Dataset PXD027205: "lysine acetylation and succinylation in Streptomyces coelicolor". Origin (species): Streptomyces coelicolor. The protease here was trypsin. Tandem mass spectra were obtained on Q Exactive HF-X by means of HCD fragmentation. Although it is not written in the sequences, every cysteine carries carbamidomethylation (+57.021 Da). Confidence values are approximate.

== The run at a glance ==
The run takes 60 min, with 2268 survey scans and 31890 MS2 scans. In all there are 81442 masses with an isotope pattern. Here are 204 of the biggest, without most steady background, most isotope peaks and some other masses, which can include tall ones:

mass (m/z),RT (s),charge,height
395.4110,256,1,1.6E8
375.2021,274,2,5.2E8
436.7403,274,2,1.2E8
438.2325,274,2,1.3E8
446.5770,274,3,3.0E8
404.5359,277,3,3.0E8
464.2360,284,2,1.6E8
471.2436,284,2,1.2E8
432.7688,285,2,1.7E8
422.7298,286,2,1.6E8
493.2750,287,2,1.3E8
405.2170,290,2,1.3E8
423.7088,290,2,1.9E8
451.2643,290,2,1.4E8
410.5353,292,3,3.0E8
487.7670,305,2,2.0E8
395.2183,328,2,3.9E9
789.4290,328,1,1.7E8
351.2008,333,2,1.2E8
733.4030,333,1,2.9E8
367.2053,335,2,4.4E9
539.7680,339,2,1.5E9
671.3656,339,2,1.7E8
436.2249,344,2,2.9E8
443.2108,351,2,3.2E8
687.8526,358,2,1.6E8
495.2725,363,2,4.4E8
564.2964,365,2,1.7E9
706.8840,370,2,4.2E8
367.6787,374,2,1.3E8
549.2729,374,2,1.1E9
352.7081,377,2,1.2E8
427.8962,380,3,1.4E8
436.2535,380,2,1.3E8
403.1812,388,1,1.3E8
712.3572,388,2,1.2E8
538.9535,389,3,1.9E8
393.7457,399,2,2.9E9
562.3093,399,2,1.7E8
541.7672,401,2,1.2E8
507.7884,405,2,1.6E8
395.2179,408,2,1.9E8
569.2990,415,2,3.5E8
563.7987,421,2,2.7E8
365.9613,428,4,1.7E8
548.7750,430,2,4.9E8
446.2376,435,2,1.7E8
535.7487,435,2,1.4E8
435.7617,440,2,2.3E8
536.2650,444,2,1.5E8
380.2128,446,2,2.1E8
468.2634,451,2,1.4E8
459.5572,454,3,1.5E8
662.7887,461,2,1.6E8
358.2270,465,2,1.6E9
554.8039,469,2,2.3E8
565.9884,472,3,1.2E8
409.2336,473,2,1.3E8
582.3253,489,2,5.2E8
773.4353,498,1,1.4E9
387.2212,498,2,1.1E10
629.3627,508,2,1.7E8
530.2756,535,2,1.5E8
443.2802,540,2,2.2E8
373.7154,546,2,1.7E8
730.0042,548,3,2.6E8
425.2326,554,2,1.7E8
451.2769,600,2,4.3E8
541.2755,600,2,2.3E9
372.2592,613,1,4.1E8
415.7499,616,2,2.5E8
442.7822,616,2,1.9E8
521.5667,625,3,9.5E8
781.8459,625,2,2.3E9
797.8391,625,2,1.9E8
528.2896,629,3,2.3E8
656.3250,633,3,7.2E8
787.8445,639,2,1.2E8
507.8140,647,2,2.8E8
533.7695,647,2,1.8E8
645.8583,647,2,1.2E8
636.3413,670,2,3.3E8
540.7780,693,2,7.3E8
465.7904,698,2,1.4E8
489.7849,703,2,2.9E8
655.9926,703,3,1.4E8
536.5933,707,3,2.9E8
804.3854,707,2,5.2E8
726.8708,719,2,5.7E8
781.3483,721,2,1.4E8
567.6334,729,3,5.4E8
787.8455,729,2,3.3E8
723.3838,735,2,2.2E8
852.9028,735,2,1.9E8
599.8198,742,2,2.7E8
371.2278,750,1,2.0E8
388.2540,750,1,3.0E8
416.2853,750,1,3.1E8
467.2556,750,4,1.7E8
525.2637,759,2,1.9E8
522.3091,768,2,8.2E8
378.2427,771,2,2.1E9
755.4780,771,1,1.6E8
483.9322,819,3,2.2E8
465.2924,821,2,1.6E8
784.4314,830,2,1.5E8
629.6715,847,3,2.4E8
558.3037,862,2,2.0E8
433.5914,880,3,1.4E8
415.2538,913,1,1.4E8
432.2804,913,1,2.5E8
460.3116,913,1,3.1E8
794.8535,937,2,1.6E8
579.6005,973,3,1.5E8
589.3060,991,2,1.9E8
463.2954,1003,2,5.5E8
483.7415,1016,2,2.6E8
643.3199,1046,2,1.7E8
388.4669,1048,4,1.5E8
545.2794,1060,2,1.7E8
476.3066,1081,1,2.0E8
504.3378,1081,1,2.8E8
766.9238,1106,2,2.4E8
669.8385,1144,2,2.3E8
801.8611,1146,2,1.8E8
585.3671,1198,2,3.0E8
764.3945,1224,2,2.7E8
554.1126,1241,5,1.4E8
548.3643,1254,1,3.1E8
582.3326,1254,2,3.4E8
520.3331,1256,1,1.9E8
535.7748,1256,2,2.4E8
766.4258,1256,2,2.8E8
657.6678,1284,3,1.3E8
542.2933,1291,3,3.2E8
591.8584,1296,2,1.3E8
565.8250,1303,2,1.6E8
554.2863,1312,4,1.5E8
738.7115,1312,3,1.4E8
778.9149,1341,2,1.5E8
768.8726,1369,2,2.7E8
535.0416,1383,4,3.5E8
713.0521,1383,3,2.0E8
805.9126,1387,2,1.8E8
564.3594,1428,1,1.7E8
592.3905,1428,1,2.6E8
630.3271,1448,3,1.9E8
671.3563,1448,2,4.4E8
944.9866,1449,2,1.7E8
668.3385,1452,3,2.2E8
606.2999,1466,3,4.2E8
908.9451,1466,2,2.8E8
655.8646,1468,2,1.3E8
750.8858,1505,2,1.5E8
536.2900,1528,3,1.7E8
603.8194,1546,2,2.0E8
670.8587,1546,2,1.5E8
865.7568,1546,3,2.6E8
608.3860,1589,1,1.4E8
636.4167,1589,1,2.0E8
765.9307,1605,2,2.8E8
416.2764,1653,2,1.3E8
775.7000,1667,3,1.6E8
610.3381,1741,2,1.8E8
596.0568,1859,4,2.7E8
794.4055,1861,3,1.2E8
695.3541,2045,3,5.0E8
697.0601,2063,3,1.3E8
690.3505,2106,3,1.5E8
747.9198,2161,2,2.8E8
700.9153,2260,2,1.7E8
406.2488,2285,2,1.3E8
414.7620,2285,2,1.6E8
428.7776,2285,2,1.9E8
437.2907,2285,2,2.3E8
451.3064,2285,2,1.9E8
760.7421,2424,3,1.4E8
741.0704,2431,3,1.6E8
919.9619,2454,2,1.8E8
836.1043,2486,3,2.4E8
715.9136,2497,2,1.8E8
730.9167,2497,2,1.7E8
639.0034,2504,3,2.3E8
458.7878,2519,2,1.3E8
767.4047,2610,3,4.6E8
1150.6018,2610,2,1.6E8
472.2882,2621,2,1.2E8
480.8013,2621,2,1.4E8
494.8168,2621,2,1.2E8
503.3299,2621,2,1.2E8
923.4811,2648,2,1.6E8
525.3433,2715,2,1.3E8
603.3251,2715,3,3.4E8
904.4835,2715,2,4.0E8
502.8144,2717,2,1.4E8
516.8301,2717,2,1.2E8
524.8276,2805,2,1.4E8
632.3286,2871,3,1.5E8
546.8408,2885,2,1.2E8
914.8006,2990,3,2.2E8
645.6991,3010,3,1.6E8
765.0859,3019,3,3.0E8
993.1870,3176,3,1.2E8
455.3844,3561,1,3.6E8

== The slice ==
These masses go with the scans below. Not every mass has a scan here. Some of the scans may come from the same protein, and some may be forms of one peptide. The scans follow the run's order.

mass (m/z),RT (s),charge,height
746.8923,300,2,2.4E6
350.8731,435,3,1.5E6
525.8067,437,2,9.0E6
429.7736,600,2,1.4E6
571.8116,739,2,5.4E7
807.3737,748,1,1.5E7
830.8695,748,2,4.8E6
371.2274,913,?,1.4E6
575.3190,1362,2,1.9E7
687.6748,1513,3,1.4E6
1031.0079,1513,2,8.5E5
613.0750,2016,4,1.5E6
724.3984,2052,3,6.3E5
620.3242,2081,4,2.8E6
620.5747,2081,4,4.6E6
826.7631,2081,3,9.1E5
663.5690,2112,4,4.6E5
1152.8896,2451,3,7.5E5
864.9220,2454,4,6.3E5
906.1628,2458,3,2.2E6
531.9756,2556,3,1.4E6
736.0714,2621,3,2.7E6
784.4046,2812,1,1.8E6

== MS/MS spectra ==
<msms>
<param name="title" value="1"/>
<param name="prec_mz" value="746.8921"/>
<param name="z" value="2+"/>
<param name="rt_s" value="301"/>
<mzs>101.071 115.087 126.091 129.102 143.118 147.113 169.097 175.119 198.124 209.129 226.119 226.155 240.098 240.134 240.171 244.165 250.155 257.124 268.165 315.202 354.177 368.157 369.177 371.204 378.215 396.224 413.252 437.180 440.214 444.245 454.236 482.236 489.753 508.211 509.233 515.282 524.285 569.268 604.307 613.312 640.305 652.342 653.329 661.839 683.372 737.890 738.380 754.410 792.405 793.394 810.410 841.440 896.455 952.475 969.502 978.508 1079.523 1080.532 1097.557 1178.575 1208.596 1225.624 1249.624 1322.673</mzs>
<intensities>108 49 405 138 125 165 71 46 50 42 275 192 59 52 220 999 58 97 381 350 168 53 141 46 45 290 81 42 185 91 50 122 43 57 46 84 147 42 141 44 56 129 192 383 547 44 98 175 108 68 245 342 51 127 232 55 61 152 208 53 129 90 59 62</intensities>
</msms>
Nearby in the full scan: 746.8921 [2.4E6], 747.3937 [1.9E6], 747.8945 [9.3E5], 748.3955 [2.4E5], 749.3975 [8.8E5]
Peak identities: 101.07 is imm. Q | 126.09 is imm. K(ac)-NH3 | 129.10 is y1-H2O | 143.12 is a1 | 147.11 is y1 | 169.10 is AP internal | 198.12 is PQ-CO internal | 226.12 is PQ internal | 226.16 is y2-H2O | 240.13 is APA internal | 240.17 is a2 | 244.17 is y2 | 250.16 is b2-H2O | 257.12 is QQ internal | 268.17 is b2 | 315.20 is y3 | 354.18 is PQQ internal | 369.18 is PAAE internal | 378.22 is b3-H2O | 396.22 is b3 | 440.21 is PAAEA internal | 444.25 is y4 | 454.24 is b8++ | 482.24 is PQQQ internal | 489.75 is b9++ | 515.28 is y5 | 524.29 is b4 | 569.27 is PQQQS internal | 604.31 is y12-H2O++ | 613.31 is y12++ | 640.31 is PQQQSA internal | 652.34 is b5 | 653.33 is y13-NH3++ | 661.84 is y13++ | 683.37 is y7 | 737.89 is prec-H2O++ | 738.38 is prec-NH3++ | 754.41 is y8 | 792.41 is b7-H2O | 810.41 is b7 | 841.44 is y9 | 952.48 is y10-NH3 | 969.50 is y10 | 978.51 is b9 | 1080.53 is y11-NH3 | 1097.56 is y11 | 1178.58 is b11 | 1208.60 is y12-NH3 | 1225.62 is y12 | 1249.62 is b12 | 1322.67 is y13
Possible peptides: {"K(ac)PQQQSAPAAEAPK": "99%"}
Protein: Small ribosomal subunit protein uS3 (rpsC, Q9L0D4)

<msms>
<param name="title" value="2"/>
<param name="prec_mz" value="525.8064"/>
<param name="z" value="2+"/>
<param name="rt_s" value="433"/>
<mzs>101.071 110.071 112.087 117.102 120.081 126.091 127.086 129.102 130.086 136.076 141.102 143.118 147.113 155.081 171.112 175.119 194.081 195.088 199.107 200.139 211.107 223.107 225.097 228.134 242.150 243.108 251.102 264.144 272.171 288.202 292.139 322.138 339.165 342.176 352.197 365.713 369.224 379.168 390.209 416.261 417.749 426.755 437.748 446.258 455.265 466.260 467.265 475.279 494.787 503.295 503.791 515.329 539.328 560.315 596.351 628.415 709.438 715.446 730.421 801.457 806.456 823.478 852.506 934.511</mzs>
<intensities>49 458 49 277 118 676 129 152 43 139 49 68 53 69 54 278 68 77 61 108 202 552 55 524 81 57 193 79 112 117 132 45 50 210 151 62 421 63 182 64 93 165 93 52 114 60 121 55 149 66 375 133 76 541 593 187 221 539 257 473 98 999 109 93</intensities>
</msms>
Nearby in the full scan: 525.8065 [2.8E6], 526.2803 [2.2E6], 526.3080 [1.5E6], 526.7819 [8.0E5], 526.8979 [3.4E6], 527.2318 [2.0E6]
Peak identities: 101.07 is imm. Q | 112.09 is imm. R-NH3 | 126.09 is imm. K(ac)-NH3 | 143.12 is imm. K(ac) | 175.12 is y1 | 200.14 is a2 | 211.11 is b2-NH3 | 228.13 is b2 | 272.17 is y2 | 342.18 is b3 | 352.20 is y3-NH3 | 369.22 is y3 | 455.27 is b4 | 539.33 is y4 | 596.35 is y5 | 709.44 is y6 | 806.46 is y7-NH3 | 823.48 is y7 | 934.51 is y8-NH3
Possible peptides: {"VQNLGK(ac)PPR": "99%"}
Protein: GCVT N-terminal domain-containing protein (SCO4181, Q9K4F7)

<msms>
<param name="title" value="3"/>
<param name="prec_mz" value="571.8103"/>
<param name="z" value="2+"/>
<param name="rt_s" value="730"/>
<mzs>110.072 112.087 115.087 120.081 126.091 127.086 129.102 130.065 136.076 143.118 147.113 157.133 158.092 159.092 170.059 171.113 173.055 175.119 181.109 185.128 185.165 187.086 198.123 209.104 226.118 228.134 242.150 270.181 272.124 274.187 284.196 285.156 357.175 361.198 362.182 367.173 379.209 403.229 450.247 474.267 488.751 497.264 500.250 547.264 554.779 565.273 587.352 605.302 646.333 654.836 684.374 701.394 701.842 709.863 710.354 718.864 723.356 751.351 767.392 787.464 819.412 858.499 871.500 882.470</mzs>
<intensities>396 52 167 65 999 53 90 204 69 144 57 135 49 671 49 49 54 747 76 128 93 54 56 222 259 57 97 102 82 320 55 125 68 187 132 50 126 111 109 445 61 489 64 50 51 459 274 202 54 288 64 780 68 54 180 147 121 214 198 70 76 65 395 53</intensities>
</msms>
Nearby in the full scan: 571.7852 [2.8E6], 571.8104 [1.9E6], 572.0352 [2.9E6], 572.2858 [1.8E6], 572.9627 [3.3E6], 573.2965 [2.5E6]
Peak identities: 112.09 is imm. R-NH3 | 126.09 is imm. K(ac)-NH3 | 143.12 is imm. K(ac) | 158.09 is y1-NH3 | 173.06 is b2 | 175.12 is y1 | 272.12 is b3 | 274.19 is y2 | 403.23 is y3 | 474.27 is y4 | 587.35 is y5 | 684.37 is y6-NH3 | 701.39 is y6 | 871.50 is y7
Possible peptides: {"GDVK(ac)NIAEVR": "99%"}
Protein: Small ribosomal subunit protein uS3 (rpsC, Q9L0D4)

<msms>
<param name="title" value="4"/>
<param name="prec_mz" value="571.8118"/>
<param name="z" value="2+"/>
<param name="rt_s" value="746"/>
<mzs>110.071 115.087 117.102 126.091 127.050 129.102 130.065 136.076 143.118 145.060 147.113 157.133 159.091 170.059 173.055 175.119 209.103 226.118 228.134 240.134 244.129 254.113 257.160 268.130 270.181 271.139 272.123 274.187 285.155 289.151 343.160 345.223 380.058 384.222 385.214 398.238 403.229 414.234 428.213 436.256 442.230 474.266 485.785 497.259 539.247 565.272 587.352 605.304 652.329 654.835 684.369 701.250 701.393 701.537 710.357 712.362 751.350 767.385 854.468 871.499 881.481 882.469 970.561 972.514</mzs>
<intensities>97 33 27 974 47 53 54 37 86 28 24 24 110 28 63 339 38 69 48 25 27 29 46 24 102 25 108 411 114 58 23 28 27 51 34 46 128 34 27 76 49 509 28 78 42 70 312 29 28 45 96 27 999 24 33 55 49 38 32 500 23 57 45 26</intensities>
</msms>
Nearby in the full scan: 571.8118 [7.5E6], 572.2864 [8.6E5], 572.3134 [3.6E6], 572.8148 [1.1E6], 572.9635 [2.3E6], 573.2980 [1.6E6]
Same precursor as scan 3 and at about the same time. The peaks in common include that scan's b3, y1, y2, y3, y4, y5, y6 and y7.
Peak identities: 126.09 is imm. K(ac)-NH3 | 143.12 is imm. K(ac) | 145.06 is a2 | 173.06 is b2 | 175.12 is y1 | 228.13 is NI internal | 244.13 is a3 | 254.11 is b3-H2O | 257.16 is y2-NH3 | 270.18 is VK(ac) internal | 272.12 is b3 | 274.19 is y2 | 285.16 is K(ac)N internal | 384.22 is VK(ac)N internal | 385.21 is y3-H2O | 398.24 is K(ac)NI internal | 403.23 is y3 | 414.23 is a4 | 428.21 is NIAE internal | 436.26 is y7++ | 442.23 is b4 | 474.27 is y4 | 485.79 is y8++ | 539.25 is b5-NH3 | 587.35 is y5 | 652.33 is b6-NH3 | 684.37 is y6-NH3 | 701.39 is y6 | 854.47 is y7-NH3 | 871.50 is y7 | 970.56 is y8
Possible peptides: {"GDVK(ac)NIAEVR": "99%"}
Protein: Small ribosomal subunit protein uS3 (rpsC, Q9L0D4)

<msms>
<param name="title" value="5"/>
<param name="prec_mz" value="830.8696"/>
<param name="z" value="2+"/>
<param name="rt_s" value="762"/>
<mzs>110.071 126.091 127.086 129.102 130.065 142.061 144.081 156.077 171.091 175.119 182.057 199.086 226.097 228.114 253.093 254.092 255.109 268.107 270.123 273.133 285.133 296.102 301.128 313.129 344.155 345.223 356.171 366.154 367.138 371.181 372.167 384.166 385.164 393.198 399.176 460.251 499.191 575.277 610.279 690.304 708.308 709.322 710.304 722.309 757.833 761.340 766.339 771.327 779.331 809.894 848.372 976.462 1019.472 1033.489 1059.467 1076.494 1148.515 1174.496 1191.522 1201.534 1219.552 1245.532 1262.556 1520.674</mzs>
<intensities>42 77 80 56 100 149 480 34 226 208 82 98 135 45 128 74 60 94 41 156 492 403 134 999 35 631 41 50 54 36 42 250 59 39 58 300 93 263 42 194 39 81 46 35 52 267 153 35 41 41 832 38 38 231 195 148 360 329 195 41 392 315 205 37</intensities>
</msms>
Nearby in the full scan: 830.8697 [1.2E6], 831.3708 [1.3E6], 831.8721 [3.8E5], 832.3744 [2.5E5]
Peak identities: none made
Possible peptides: unassigned

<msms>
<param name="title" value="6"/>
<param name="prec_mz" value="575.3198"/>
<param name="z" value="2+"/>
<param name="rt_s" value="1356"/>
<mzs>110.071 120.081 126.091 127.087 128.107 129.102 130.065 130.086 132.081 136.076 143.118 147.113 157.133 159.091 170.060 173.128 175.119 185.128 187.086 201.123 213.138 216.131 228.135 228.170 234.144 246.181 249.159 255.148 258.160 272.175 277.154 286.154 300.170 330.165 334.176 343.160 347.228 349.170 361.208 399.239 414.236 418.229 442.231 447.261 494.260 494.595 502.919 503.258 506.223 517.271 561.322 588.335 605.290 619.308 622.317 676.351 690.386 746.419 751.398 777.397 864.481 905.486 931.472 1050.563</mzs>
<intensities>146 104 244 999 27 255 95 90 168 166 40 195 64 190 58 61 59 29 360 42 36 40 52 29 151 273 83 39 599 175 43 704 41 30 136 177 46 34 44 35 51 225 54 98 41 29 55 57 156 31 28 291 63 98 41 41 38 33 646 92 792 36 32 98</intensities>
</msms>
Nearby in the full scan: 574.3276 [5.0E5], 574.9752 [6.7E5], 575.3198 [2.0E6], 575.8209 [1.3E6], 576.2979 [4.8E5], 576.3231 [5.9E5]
Peak identities: 126.09 is imm. K(ac)-NH3 | 129.10 is y1-H2O | 130.09 is y1-NH3 | 136.08 is imm. Y | 143.12 is imm. K(ac) | 147.11 is y1 | 159.09 is imm. W | 228.14 is K(ac)G internal | 228.17 is y2-H2O | 246.18 is y2 | 249.16 is IY-CO internal | 258.16 is a2 | 272.18 is WI-CO internal | 277.15 is IY internal | 286.15 is b2 | 300.17 is WI internal | 334.18 is YK(ac) internal | 343.16 is K(ac)GD internal | 361.21 is y3 | 399.24 is b3 | 418.23 is y4 | 442.23 is K(ac)GDV internal | 447.26 is IYK(ac) internal | 506.22 is YK(ac)GD internal | 517.27 is y8-NH3++ | 588.34 is y5 | 751.40 is y6 | 864.48 is y7 | 1050.56 is y8
Possible peptides: {"VWIYK(ac)GDVK": "99%"}
Protein: Small ribosomal subunit protein uS3 (rpsC, Q9L0D4)

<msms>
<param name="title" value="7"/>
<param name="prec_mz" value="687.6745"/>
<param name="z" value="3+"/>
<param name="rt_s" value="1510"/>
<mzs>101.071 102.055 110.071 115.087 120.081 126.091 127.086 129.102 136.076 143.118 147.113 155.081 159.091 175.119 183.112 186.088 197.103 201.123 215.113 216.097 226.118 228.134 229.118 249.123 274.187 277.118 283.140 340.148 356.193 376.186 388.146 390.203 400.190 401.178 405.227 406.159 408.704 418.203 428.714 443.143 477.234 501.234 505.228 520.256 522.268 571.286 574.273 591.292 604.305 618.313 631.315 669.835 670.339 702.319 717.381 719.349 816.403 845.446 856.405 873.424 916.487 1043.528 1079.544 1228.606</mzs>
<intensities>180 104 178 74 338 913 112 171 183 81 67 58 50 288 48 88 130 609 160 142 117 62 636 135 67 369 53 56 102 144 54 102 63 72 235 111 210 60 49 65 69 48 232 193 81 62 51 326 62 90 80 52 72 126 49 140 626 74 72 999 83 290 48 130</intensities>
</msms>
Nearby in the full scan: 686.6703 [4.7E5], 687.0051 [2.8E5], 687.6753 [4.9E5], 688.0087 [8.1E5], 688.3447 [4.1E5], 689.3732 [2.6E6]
Peak identities: 101.07 is imm. Q | 102.06 is imm. E | 120.08 is imm. F | 126.09 is imm. K(ac)-NH3 | 127.09 is GP-CO internal | 143.12 is imm. K(ac) | 155.08 is GP internal | 175.12 is y1 | 186.09 is QG internal | 201.12 is a2 | 216.10 is SQ internal | 226.12 is PQ internal | 228.13 is K(ac)G internal | 229.12 is b2 | 249.12 is EF-CO internal | 274.19 is y2 | 277.12 is EF internal | 283.14 is GPQ internal | 356.19 is GQK(ac) internal | 376.19 is b3 | 390.20 is FEI internal | 400.19 is y7-NH3++ | 401.18 is SQGQ internal | 405.23 is y3 | 406.16 is EFE internal | 408.70 is y7++ | 477.23 is a4 | 505.23 is b4 | 520.26 is y4 | 522.27 is y9++ | 591.29 is y5 | 618.31 is b5 | 669.84 is y12-H2O++ | 670.34 is y12-H2O++ iso1 | 702.32 is y6-NH3 | 719.35 is y6 | 816.40 is y7 | 856.41 is y8-NH3 | 873.42 is y8 | 1043.53 is y9 | 1228.61 is y11
Possible peptides: {"VEFEISQGQK(ac)GPQADMVR": "99%"}
Protein: Cold shock protein (scoF4, Q9KXU6)

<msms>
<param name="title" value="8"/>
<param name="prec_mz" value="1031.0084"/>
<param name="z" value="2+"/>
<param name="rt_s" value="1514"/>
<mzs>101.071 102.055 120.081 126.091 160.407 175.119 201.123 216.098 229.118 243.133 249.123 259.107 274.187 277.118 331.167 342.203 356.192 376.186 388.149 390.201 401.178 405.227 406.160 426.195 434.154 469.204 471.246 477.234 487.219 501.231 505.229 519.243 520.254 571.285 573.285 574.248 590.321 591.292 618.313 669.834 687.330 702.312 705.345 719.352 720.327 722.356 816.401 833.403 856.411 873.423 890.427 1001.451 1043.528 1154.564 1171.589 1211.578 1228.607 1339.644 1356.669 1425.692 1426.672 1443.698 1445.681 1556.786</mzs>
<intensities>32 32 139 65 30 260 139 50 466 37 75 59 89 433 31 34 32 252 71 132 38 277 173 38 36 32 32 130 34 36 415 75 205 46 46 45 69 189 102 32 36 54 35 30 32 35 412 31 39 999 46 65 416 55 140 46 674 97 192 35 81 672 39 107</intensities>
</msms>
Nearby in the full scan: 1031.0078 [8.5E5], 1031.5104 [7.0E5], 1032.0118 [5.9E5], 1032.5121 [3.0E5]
Same neutral mass as scan 7, at another charge and at about the same time. Shared peaks include scan 7's y3, y4, y5, y6, y7, y8, y9 and y11.
Peak identities: 101.07 is imm. Q | 102.06 is imm. E | 120.08 is imm. F | 126.09 is imm. K(ac)-NH3 | 175.12 is y1 | 201.12 is a2 | 216.10 is SQ internal | 229.12 is b2 | 243.13 is EI internal | 249.12 is EF-CO internal | 259.11 is EF-H2O internal | 274.19 is y2 | 277.12 is EF internal | 356.19 is GQK(ac) internal | 376.19 is b3 | 388.15 is EFE-H2O internal | 390.20 is FEI internal | 401.18 is SQGQ internal | 405.23 is y3 | 406.16 is EFE internal | 477.23 is a4 | 487.22 is b4-H2O | 505.23 is b4 | 519.24 is EFEI internal | 520.25 is y4 | 573.29 is y5-H2O | 590.32 is a5 | 591.29 is y5 | 618.31 is b5 | 669.83 is y12-H2O++ | 687.33 is b6-H2O | 705.35 is b6 | 719.35 is y6 | 722.36 is y13++ | 816.40 is y7 | 833.40 is b7 | 873.42 is y8 | 890.43 is b8 | 1001.45 is b9-NH3 | 1043.53 is y9 | 1154.56 is y10-NH3 | 1171.59 is y10 | 1211.58 is y11-NH3 | 1228.61 is y11 | 1339.64 is y12-NH3 | 1356.67 is y12 | 1425.69 is y13-H2O | 1426.67 is y13-NH3 | 1443.70 is y13 | 1556.79 is y14
Possible peptides: {"VEFEISQGQK(ac)GPQADMVR": "99%"}
Protein: Cold shock protein (scoF4, Q9KXU6)

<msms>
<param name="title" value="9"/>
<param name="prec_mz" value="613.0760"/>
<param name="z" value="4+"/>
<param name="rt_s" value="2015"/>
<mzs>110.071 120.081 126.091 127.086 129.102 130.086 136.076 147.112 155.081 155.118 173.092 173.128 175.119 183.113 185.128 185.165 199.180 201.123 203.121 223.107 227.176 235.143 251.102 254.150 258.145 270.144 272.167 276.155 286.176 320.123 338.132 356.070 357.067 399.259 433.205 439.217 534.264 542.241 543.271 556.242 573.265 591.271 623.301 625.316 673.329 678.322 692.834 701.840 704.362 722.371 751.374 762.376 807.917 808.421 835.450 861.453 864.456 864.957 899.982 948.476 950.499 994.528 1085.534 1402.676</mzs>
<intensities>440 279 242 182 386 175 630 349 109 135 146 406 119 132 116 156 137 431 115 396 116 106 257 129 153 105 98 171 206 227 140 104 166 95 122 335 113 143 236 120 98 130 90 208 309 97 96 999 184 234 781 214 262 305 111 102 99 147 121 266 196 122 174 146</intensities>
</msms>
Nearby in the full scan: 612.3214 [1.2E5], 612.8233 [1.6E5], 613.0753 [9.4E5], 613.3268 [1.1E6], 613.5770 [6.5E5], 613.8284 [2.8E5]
Peak identities: 110.07 is imm. H | 127.09 is GP-CO internal | 129.10 is y1-H2O | 130.09 is y1-NH3 | 136.08 is imm. Y | 147.11 is y1 | 155.08 is GP internal | 173.09 is TA internal | 173.13 is a2 | 183.11 is b2-H2O | 185.13 is AL internal | 199.18 is LI-CO internal | 201.12 is b2 | 223.11 is SY-CO internal | 227.18 is LI internal | 251.10 is SY internal | 254.15 is VGP internal | 258.15 is y2-H2O | 270.14 is b3-H2O | 276.16 is y2 | 286.18 is TAL internal | 320.12 is SSY-H2O internal | 338.13 is SSY internal | 399.26 is TALI internal | 433.21 is b4-H2O | 439.22 is y3 | 534.26 is y9-H2O++ | 543.27 is y9++ | 625.32 is y5 | 673.33 is y11++ | 692.83 is y12-H2O++ | 701.84 is y12++ | 704.36 is b7-H2O | 722.37 is b7 | 751.37 is y13++ | 762.38 is y6 | 807.92 is y14++ | 808.42 is y14++ iso1 | 835.45 is b8 | 864.46 is y15++ | 864.96 is y15++ iso1 | 899.98 is y16++ | 948.48 is y8 | 950.50 is y17++ | 1085.53 is y9 | 1402.68 is y12
Possible peptides: {"ISSYVTALIVGPYHSVHSVYEK": "99%"}
Protein: Aminopeptidase N (pepN, Q9L1Z2)

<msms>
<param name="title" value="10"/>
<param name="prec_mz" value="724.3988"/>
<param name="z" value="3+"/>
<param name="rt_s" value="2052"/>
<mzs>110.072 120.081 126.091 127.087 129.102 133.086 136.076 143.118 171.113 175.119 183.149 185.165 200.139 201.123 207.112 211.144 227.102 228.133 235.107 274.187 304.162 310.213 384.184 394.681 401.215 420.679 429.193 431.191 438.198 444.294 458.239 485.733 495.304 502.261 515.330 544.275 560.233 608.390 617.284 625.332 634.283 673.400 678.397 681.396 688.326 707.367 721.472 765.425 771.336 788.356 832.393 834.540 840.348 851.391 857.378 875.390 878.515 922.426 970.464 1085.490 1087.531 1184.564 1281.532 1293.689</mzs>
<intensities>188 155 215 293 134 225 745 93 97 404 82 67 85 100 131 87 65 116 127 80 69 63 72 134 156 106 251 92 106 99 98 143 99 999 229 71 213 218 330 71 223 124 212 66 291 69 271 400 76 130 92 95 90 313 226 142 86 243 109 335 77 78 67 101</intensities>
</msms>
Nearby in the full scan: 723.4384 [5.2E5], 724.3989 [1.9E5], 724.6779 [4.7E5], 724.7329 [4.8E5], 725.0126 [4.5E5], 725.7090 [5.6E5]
Peak identities: 126.09 is imm. K(ac)-NH3 | 136.08 is imm. Y | 143.12 is imm. K(ac) | 175.12 is y1 | 274.19 is y2 | 444.29 is y3 | 495.30 is b5 | 515.33 is y4 | 608.39 is b6 | 678.40 is y5 | 721.47 is b7 | 765.43 is y6 | 878.52 is y7 | 1293.69 is b12
Possible peptides: {"ARPAVLLLNDDDLSYAK(ac)VR": "99%"}
Protein: Aminopeptidase N (pepN, Q9L1Z2)

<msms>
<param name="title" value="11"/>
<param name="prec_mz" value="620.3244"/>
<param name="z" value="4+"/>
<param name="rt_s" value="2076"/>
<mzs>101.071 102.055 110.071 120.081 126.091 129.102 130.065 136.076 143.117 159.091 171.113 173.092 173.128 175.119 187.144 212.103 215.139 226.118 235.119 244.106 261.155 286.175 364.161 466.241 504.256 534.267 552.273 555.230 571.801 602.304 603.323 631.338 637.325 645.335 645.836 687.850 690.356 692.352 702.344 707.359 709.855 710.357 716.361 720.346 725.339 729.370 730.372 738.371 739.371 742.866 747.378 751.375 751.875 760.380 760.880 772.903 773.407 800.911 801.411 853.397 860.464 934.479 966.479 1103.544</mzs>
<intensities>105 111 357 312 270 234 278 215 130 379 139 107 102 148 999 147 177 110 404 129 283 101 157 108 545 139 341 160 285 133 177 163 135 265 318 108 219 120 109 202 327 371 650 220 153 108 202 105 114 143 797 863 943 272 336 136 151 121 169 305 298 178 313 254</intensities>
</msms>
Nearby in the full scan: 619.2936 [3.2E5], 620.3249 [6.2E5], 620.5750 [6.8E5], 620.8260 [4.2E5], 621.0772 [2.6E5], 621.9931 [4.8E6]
Peak identities: 101.07 is imm. Q | 102.06 is imm. E | 110.07 is imm. H | 126.09 is imm. K(ac)-NH3 | 136.08 is imm. Y | 143.12 is imm. K(ac) | 159.09 is imm. W | 175.12 is y1 | 187.14 is a2 | 215.14 is b2 | 364.16 is PHE internal | 534.27 is PHELG internal | 552.27 is y8++ | 555.23 is y4 | 603.32 is b11++ | 637.33 is y10++ | 687.85 is y11++ | 707.36 is y12-H2O++ | 716.36 is y12++ | 720.35 is PHELGW internal | 725.34 is y5 | 772.90 is y13++ | 773.41 is y13++ iso1 | 853.40 is y6 | 934.48 is b8 | 966.48 is y7 | 1103.54 is y8
Possible peptides: {"TIPHELGWIGTAVHLQK(ac)GCYR": "99%"}
Protein: GCVT N-terminal domain-containing protein (SCO4181, Q9K4F7)

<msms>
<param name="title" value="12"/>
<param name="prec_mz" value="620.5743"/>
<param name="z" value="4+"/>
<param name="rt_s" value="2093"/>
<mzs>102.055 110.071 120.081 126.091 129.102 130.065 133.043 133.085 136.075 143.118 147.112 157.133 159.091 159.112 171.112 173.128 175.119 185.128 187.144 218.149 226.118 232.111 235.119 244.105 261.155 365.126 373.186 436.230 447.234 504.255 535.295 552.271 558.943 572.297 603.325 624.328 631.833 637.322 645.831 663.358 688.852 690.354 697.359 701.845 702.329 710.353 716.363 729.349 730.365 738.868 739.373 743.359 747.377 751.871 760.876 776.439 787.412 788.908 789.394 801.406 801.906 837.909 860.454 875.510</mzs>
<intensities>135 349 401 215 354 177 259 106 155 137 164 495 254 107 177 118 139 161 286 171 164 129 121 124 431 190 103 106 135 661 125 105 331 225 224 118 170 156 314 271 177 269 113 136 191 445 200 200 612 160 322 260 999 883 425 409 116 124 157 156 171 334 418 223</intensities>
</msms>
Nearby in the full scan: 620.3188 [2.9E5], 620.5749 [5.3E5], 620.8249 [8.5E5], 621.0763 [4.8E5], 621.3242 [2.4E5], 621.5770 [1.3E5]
Peak identities: none made
Possible peptides: none found

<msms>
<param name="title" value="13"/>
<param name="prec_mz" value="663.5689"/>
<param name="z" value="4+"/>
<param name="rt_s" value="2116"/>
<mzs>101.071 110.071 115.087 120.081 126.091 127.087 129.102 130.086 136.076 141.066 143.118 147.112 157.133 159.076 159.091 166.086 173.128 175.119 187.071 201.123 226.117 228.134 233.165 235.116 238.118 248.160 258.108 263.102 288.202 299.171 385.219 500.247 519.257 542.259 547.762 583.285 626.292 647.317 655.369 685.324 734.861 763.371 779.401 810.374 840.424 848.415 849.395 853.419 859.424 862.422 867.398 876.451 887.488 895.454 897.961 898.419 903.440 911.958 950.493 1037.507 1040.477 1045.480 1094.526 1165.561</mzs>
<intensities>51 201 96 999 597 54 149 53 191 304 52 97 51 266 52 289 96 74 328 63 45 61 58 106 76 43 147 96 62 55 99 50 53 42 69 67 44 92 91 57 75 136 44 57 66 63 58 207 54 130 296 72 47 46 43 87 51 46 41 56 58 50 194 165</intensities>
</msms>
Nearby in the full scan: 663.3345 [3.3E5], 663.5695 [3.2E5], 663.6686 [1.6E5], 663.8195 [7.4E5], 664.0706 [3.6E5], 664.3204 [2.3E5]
Peak identities: 110.07 is imm. H | 120.08 is imm. F | 126.09 is imm. K(ac)-NH3 | 129.10 is y1-H2O | 130.09 is y1-NH3 | 136.08 is imm. Y | 143.12 is imm. K(ac) | 147.11 is y1 | 159.08 is a2 | 173.13 is TV-CO internal | 187.07 is b2 | 201.12 is TV internal | 228.13 is GK(ac) internal | 235.12 is PH internal | 248.16 is y2 | 258.11 is b3 | 263.10 is FD internal | 299.17 is AGK(ac) internal | 385.22 is y3 | 500.25 is y4 | 519.26 is y8++ | 547.76 is y9++ | 583.29 is y10++ | 647.32 is y5 | 763.37 is b8 | 810.37 is y6 | 849.40 is y7-H2O | 867.40 is y7 | 1037.51 is y8 | 1094.53 is y9 | 1165.56 is y10
Possible peptides: {"ADAAPHTVNSFDFLAGK(ac)GYFDHTK": "99%"}
Protein: Peptidyl-prolyl cis-trans isomerase (SCO1510, Q9KXP0)

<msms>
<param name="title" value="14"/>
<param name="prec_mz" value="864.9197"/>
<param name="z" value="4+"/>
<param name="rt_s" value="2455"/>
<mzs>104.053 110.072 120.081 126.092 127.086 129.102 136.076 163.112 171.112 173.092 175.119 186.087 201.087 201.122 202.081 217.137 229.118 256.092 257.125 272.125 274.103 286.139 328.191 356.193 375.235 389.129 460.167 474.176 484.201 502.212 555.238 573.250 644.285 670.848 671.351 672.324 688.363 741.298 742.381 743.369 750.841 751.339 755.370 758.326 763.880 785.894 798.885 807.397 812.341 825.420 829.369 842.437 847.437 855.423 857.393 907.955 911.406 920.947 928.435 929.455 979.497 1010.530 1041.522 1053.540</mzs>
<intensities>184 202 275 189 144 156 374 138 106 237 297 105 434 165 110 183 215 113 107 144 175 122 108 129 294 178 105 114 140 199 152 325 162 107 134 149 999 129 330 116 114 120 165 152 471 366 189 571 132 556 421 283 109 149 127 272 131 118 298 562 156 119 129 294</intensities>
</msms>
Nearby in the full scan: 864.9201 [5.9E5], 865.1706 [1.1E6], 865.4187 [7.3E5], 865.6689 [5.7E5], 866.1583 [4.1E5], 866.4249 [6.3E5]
Peak identities: 104.05 is imm. M | 110.07 is imm. H | 171.11 is VA internal | 173.09 is a2 | 175.12 is y1 | 186.09 is AN internal | 201.09 is b2 | 201.12 is LS internal | 229.12 is ID internal | 256.09 is ASD-H2O internal | 257.13 is ANA internal | 272.13 is b3 | 274.10 is ASD internal | 286.14 is DVA internal | 356.19 is VANA internal | 375.24 is y3 | 389.13 is DGTD internal | 555.24 is b6-H2O | 573.25 is b6 | 644.29 is b7 | 670.85 is y12++ | 671.35 is y12++ iso1 | 688.36 is y6 | 741.30 is b8-NH3 | 755.37 is y14-NH3++ | 758.33 is b8 | 763.88 is y14++ | 798.89 is y15-NH3++ | 807.40 is y15++ | 812.34 is b9-NH3 | 825.42 is y7 | 829.37 is b9 | 855.42 is y16-NH3++ | 911.41 is b10-NH3 | 920.95 is y17-NH3++ | 928.44 is b10 | 929.46 is y17++ | 979.50 is y8-NH3 | 1041.52 is b11 | 1053.54 is y9
Possible peptides: {"AEASDVANAVIDGTDAVMLSGETSVGK(carb)HPTDTVR": "85%", "another sequence or form": "15%"}
Protein: Pyruvate kinase (pyk1, Q9S2I9)

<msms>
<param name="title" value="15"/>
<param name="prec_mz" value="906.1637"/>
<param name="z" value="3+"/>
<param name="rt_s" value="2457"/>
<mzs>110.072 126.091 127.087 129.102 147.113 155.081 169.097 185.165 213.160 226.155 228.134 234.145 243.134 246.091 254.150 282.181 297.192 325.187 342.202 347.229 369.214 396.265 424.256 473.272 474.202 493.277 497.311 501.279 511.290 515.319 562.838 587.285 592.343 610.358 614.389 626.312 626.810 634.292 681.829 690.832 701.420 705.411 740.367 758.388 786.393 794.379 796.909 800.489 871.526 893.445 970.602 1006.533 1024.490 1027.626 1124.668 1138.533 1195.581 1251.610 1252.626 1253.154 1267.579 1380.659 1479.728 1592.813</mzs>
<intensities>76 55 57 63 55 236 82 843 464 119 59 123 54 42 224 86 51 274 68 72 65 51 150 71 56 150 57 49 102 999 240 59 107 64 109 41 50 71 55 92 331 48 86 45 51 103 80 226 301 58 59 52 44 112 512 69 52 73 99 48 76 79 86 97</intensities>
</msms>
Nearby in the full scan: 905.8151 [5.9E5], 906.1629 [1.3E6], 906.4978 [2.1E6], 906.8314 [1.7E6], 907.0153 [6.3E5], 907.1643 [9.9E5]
Peak identities: 110.07 is imm. H | 126.09 is imm. K(ac)-NH3 | 127.09 is PG-CO internal | 129.10 is y1-H2O | 147.11 is y1 | 155.08 is PG internal | 169.10 is PA internal | 185.17 is a2 | 213.16 is b2 | 228.13 is K(ac)G internal | 234.15 is y2 | 243.13 is IE internal | 246.09 is GGM internal | 254.15 is PGV internal | 282.18 is PAL internal | 325.19 is NLP internal | 342.20 is b3 | 347.23 is y3 | 369.21 is PALS internal | 424.26 is PGVAV internal | 497.31 is y5-H2O | 511.29 is PGVAVS internal | 515.32 is y5 | 562.84 is y12++ | 587.29 is b6 | 614.39 is y6 | 626.81 is b12++ | 701.42 is y7 | 740.37 is b14++ | 796.91 is b15++ | 800.49 is y8 | 871.53 is y9 | 970.60 is y10 | 1124.67 is y12 | 1195.58 is b11 | 1479.73 is b14 | 1592.81 is b15
Possible peptides: {"VIEGGMVSDHK(ac)GLNLPGVAVSVPALSK": "99%"}
Protein: Pyruvate kinase (pyk1, Q9S2I9)

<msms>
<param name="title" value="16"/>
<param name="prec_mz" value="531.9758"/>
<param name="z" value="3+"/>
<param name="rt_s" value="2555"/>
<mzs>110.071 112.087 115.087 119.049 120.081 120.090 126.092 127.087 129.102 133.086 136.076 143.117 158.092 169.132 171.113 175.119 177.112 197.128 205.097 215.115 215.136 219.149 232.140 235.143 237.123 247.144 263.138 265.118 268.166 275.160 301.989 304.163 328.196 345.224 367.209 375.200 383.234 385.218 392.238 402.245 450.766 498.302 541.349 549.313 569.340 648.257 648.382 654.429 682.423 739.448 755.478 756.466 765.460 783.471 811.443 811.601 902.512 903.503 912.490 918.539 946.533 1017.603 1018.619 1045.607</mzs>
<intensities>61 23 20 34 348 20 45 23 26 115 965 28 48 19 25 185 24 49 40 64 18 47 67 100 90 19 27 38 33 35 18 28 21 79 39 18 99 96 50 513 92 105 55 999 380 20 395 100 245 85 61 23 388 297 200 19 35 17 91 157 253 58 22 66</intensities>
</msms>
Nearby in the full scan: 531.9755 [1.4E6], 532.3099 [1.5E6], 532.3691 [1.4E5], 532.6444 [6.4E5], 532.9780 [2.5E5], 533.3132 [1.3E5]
Peak identities: 112.09 is imm. R-NH3 | 120.08 is b2-NH3++ | 136.08 is imm. Y | 143.12 is GI-CO internal | 158.09 is y1-NH3 | 171.11 is GI internal | 175.12 is y1 | 205.10 is FG internal | 215.12 is y2-NH3 | 219.15 is VF-CO internal | 232.14 is y2 | 235.14 is YV-CO internal | 237.12 is TY-CO internal | 247.14 is VF internal | 263.14 is YV internal | 265.12 is TY internal | 275.16 is y5++ | 304.16 is VFG internal | 328.20 is y3-NH3 | 345.22 is y3 | 367.21 is b3-H2O | 375.20 is FGIG internal | 383.23 is b7-H2O++ | 385.22 is b3 | 392.24 is b7++ | 402.25 is y4 | 498.30 is b4 | 541.35 is a5 | 549.31 is y5 | 569.34 is b5 | 648.38 is y6 | 654.43 is a6 | 682.42 is b6 | 755.48 is a7 | 765.46 is b7-H2O | 783.47 is b7 | 811.44 is y7 | 912.49 is y8 | 918.54 is a8 | 946.53 is b8 | 1017.60 is a9 | 1045.61 is b9
Possible peptides: {"RVEIALTYVFGIGR": "99%"}
Protein: Small ribosomal subunit protein uS13 (rpsM, O86773)

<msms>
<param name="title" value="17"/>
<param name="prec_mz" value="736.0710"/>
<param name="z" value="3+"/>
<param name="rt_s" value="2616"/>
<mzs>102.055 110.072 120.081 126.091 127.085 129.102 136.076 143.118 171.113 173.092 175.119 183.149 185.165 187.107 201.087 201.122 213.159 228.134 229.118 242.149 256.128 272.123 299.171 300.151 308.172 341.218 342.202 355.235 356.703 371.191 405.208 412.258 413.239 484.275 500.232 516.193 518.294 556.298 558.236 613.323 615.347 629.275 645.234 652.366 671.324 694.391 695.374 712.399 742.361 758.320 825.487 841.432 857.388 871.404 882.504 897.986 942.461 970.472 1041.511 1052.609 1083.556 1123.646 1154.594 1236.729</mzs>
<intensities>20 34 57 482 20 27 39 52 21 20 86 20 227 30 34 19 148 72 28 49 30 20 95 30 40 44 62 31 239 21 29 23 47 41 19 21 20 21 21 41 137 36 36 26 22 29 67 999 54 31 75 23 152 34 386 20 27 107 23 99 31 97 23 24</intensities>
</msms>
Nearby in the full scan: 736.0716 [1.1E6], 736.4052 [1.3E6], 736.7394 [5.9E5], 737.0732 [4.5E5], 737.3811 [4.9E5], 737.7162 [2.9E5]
Peak identities: 102.06 is imm. E | 126.09 is imm. K(ac)-NH3 | 143.12 is imm. K(ac) | 171.11 is GL internal | 173.09 is EA-CO internal | 175.12 is y1 | 185.17 is a2 | 201.09 is EA internal | 201.12 is VE-CO internal | 213.16 is b2 | 228.13 is K(ac)G internal | 229.12 is VE internal | 242.15 is AK(ac) internal | 272.12 is EAA internal | 299.17 is y5-H2O++ | 341.22 is K(ac)GL internal | 342.20 is b3 | 355.24 is LAK(ac) internal | 356.70 is y6++ | 371.19 is VEAA internal | 405.21 is y3 | 412.26 is LAK(ac)G internal | 413.24 is b4 | 484.28 is b5 | 518.29 is y4 | 613.32 is b6 | 615.35 is y5 | 694.39 is y6-H2O | 695.37 is y6-NH3 | 712.40 is y6 | 742.36 is b7 | 825.49 is y7 | 857.39 is b8 | 882.50 is y8 | 970.47 is b9 | 1052.61 is y9 | 1083.56 is b10 | 1123.65 is y10 | 1154.59 is b11 | 1236.73 is y11
Possible peptides: {"IVEAAEEDILAK(ac)GLPPLTER": "99%"}
Protein: Pyruvate kinase (pyk1, Q9S2I9)

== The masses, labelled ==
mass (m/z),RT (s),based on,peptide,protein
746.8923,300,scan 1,K(ac)PQQQSAPAAEAPK,rpsC
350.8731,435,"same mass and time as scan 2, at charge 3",VQNLGK(ac)PPR,GCVT N-terminal domain-containing protein (Q9K4F7)
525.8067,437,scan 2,VQNLGK(ac)PPR,GCVT N-terminal domain-containing protein (Q9K4F7)
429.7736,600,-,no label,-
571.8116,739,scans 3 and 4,GDVK(ac)NIAEVR,rpsC
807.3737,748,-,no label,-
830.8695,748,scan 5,no label,-
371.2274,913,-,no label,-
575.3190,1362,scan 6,VWIYK(ac)GDVK,rpsC
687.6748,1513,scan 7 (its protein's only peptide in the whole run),VEFEISQGQK(ac)GPQADMVR,scoF4 (rests on one peptide)
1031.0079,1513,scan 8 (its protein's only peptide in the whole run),VEFEISQGQK(ac)GPQADMVR,scoF4 (rests on one peptide)
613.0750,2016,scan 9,ISSYVTALIVGPYHSVHSVYEK,pepN
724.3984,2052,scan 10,ARPAVLLLNDDDLSYAK(ac)VR,pepN
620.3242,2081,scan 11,TIPHELGWIGTAVHLQK(ac)GCYR,GCVT N-terminal domain-containing protein (Q9K4F7)
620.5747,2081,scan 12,no label,-
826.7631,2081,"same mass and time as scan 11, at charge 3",TIPHELGWIGTAVHLQK(ac)GCYR,GCVT N-terminal domain-containing protein (Q9K4F7)
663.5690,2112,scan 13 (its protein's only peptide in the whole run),ADAAPHTVNSFDFLAGK(ac)GYFDHTK,Peptidyl-prolyl cis-trans isomerase (Q9KXP0) (rests on one peptide)
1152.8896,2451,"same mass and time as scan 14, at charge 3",AEASDVANAVIDGTDAVMLSGETSVGK(carb)HPTDTVR,pyk1
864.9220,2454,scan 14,AEASDVANAVIDGTDAVMLSGETSVGK(carb)HPTDTVR,pyk1
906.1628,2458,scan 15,VIEGGMVSDHK(ac)GLNLPGVAVSVPALSK,pyk1
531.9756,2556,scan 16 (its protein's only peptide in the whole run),RVEIALTYVFGIGR,rpsM (rests on one peptide)
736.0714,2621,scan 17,IVEAAEEDILAK(ac)GLPPLTER,pyk1
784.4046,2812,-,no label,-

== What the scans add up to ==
- Scans 1, 3, 4 and 6: 3 peptides of Small ribosomal subunit protein uS3 (rpsC, Q9L0D4). These scans cover residues 199-213 and 247-260 of its 277 residues.
- Scans 2 and 11: 2 peptides of GCVT N-terminal domain-containing protein (SCO4181, Q9K4F7). These scans cover residues 207-227 and 235-243 of its 321 residues.
- Scans 9 and 10: 2 peptides of Aminopeptidase N (pepN, Q9L1Z2). These scans cover residues 184-205 and 530-548 of its 857 residues.
- Scans 14, 15 and 17: 3 peptides of Pyruvate kinase (pyk1, Q9S2I9). These scans cover residues 145-171, 291-324 and 329-348 of its 478 residues.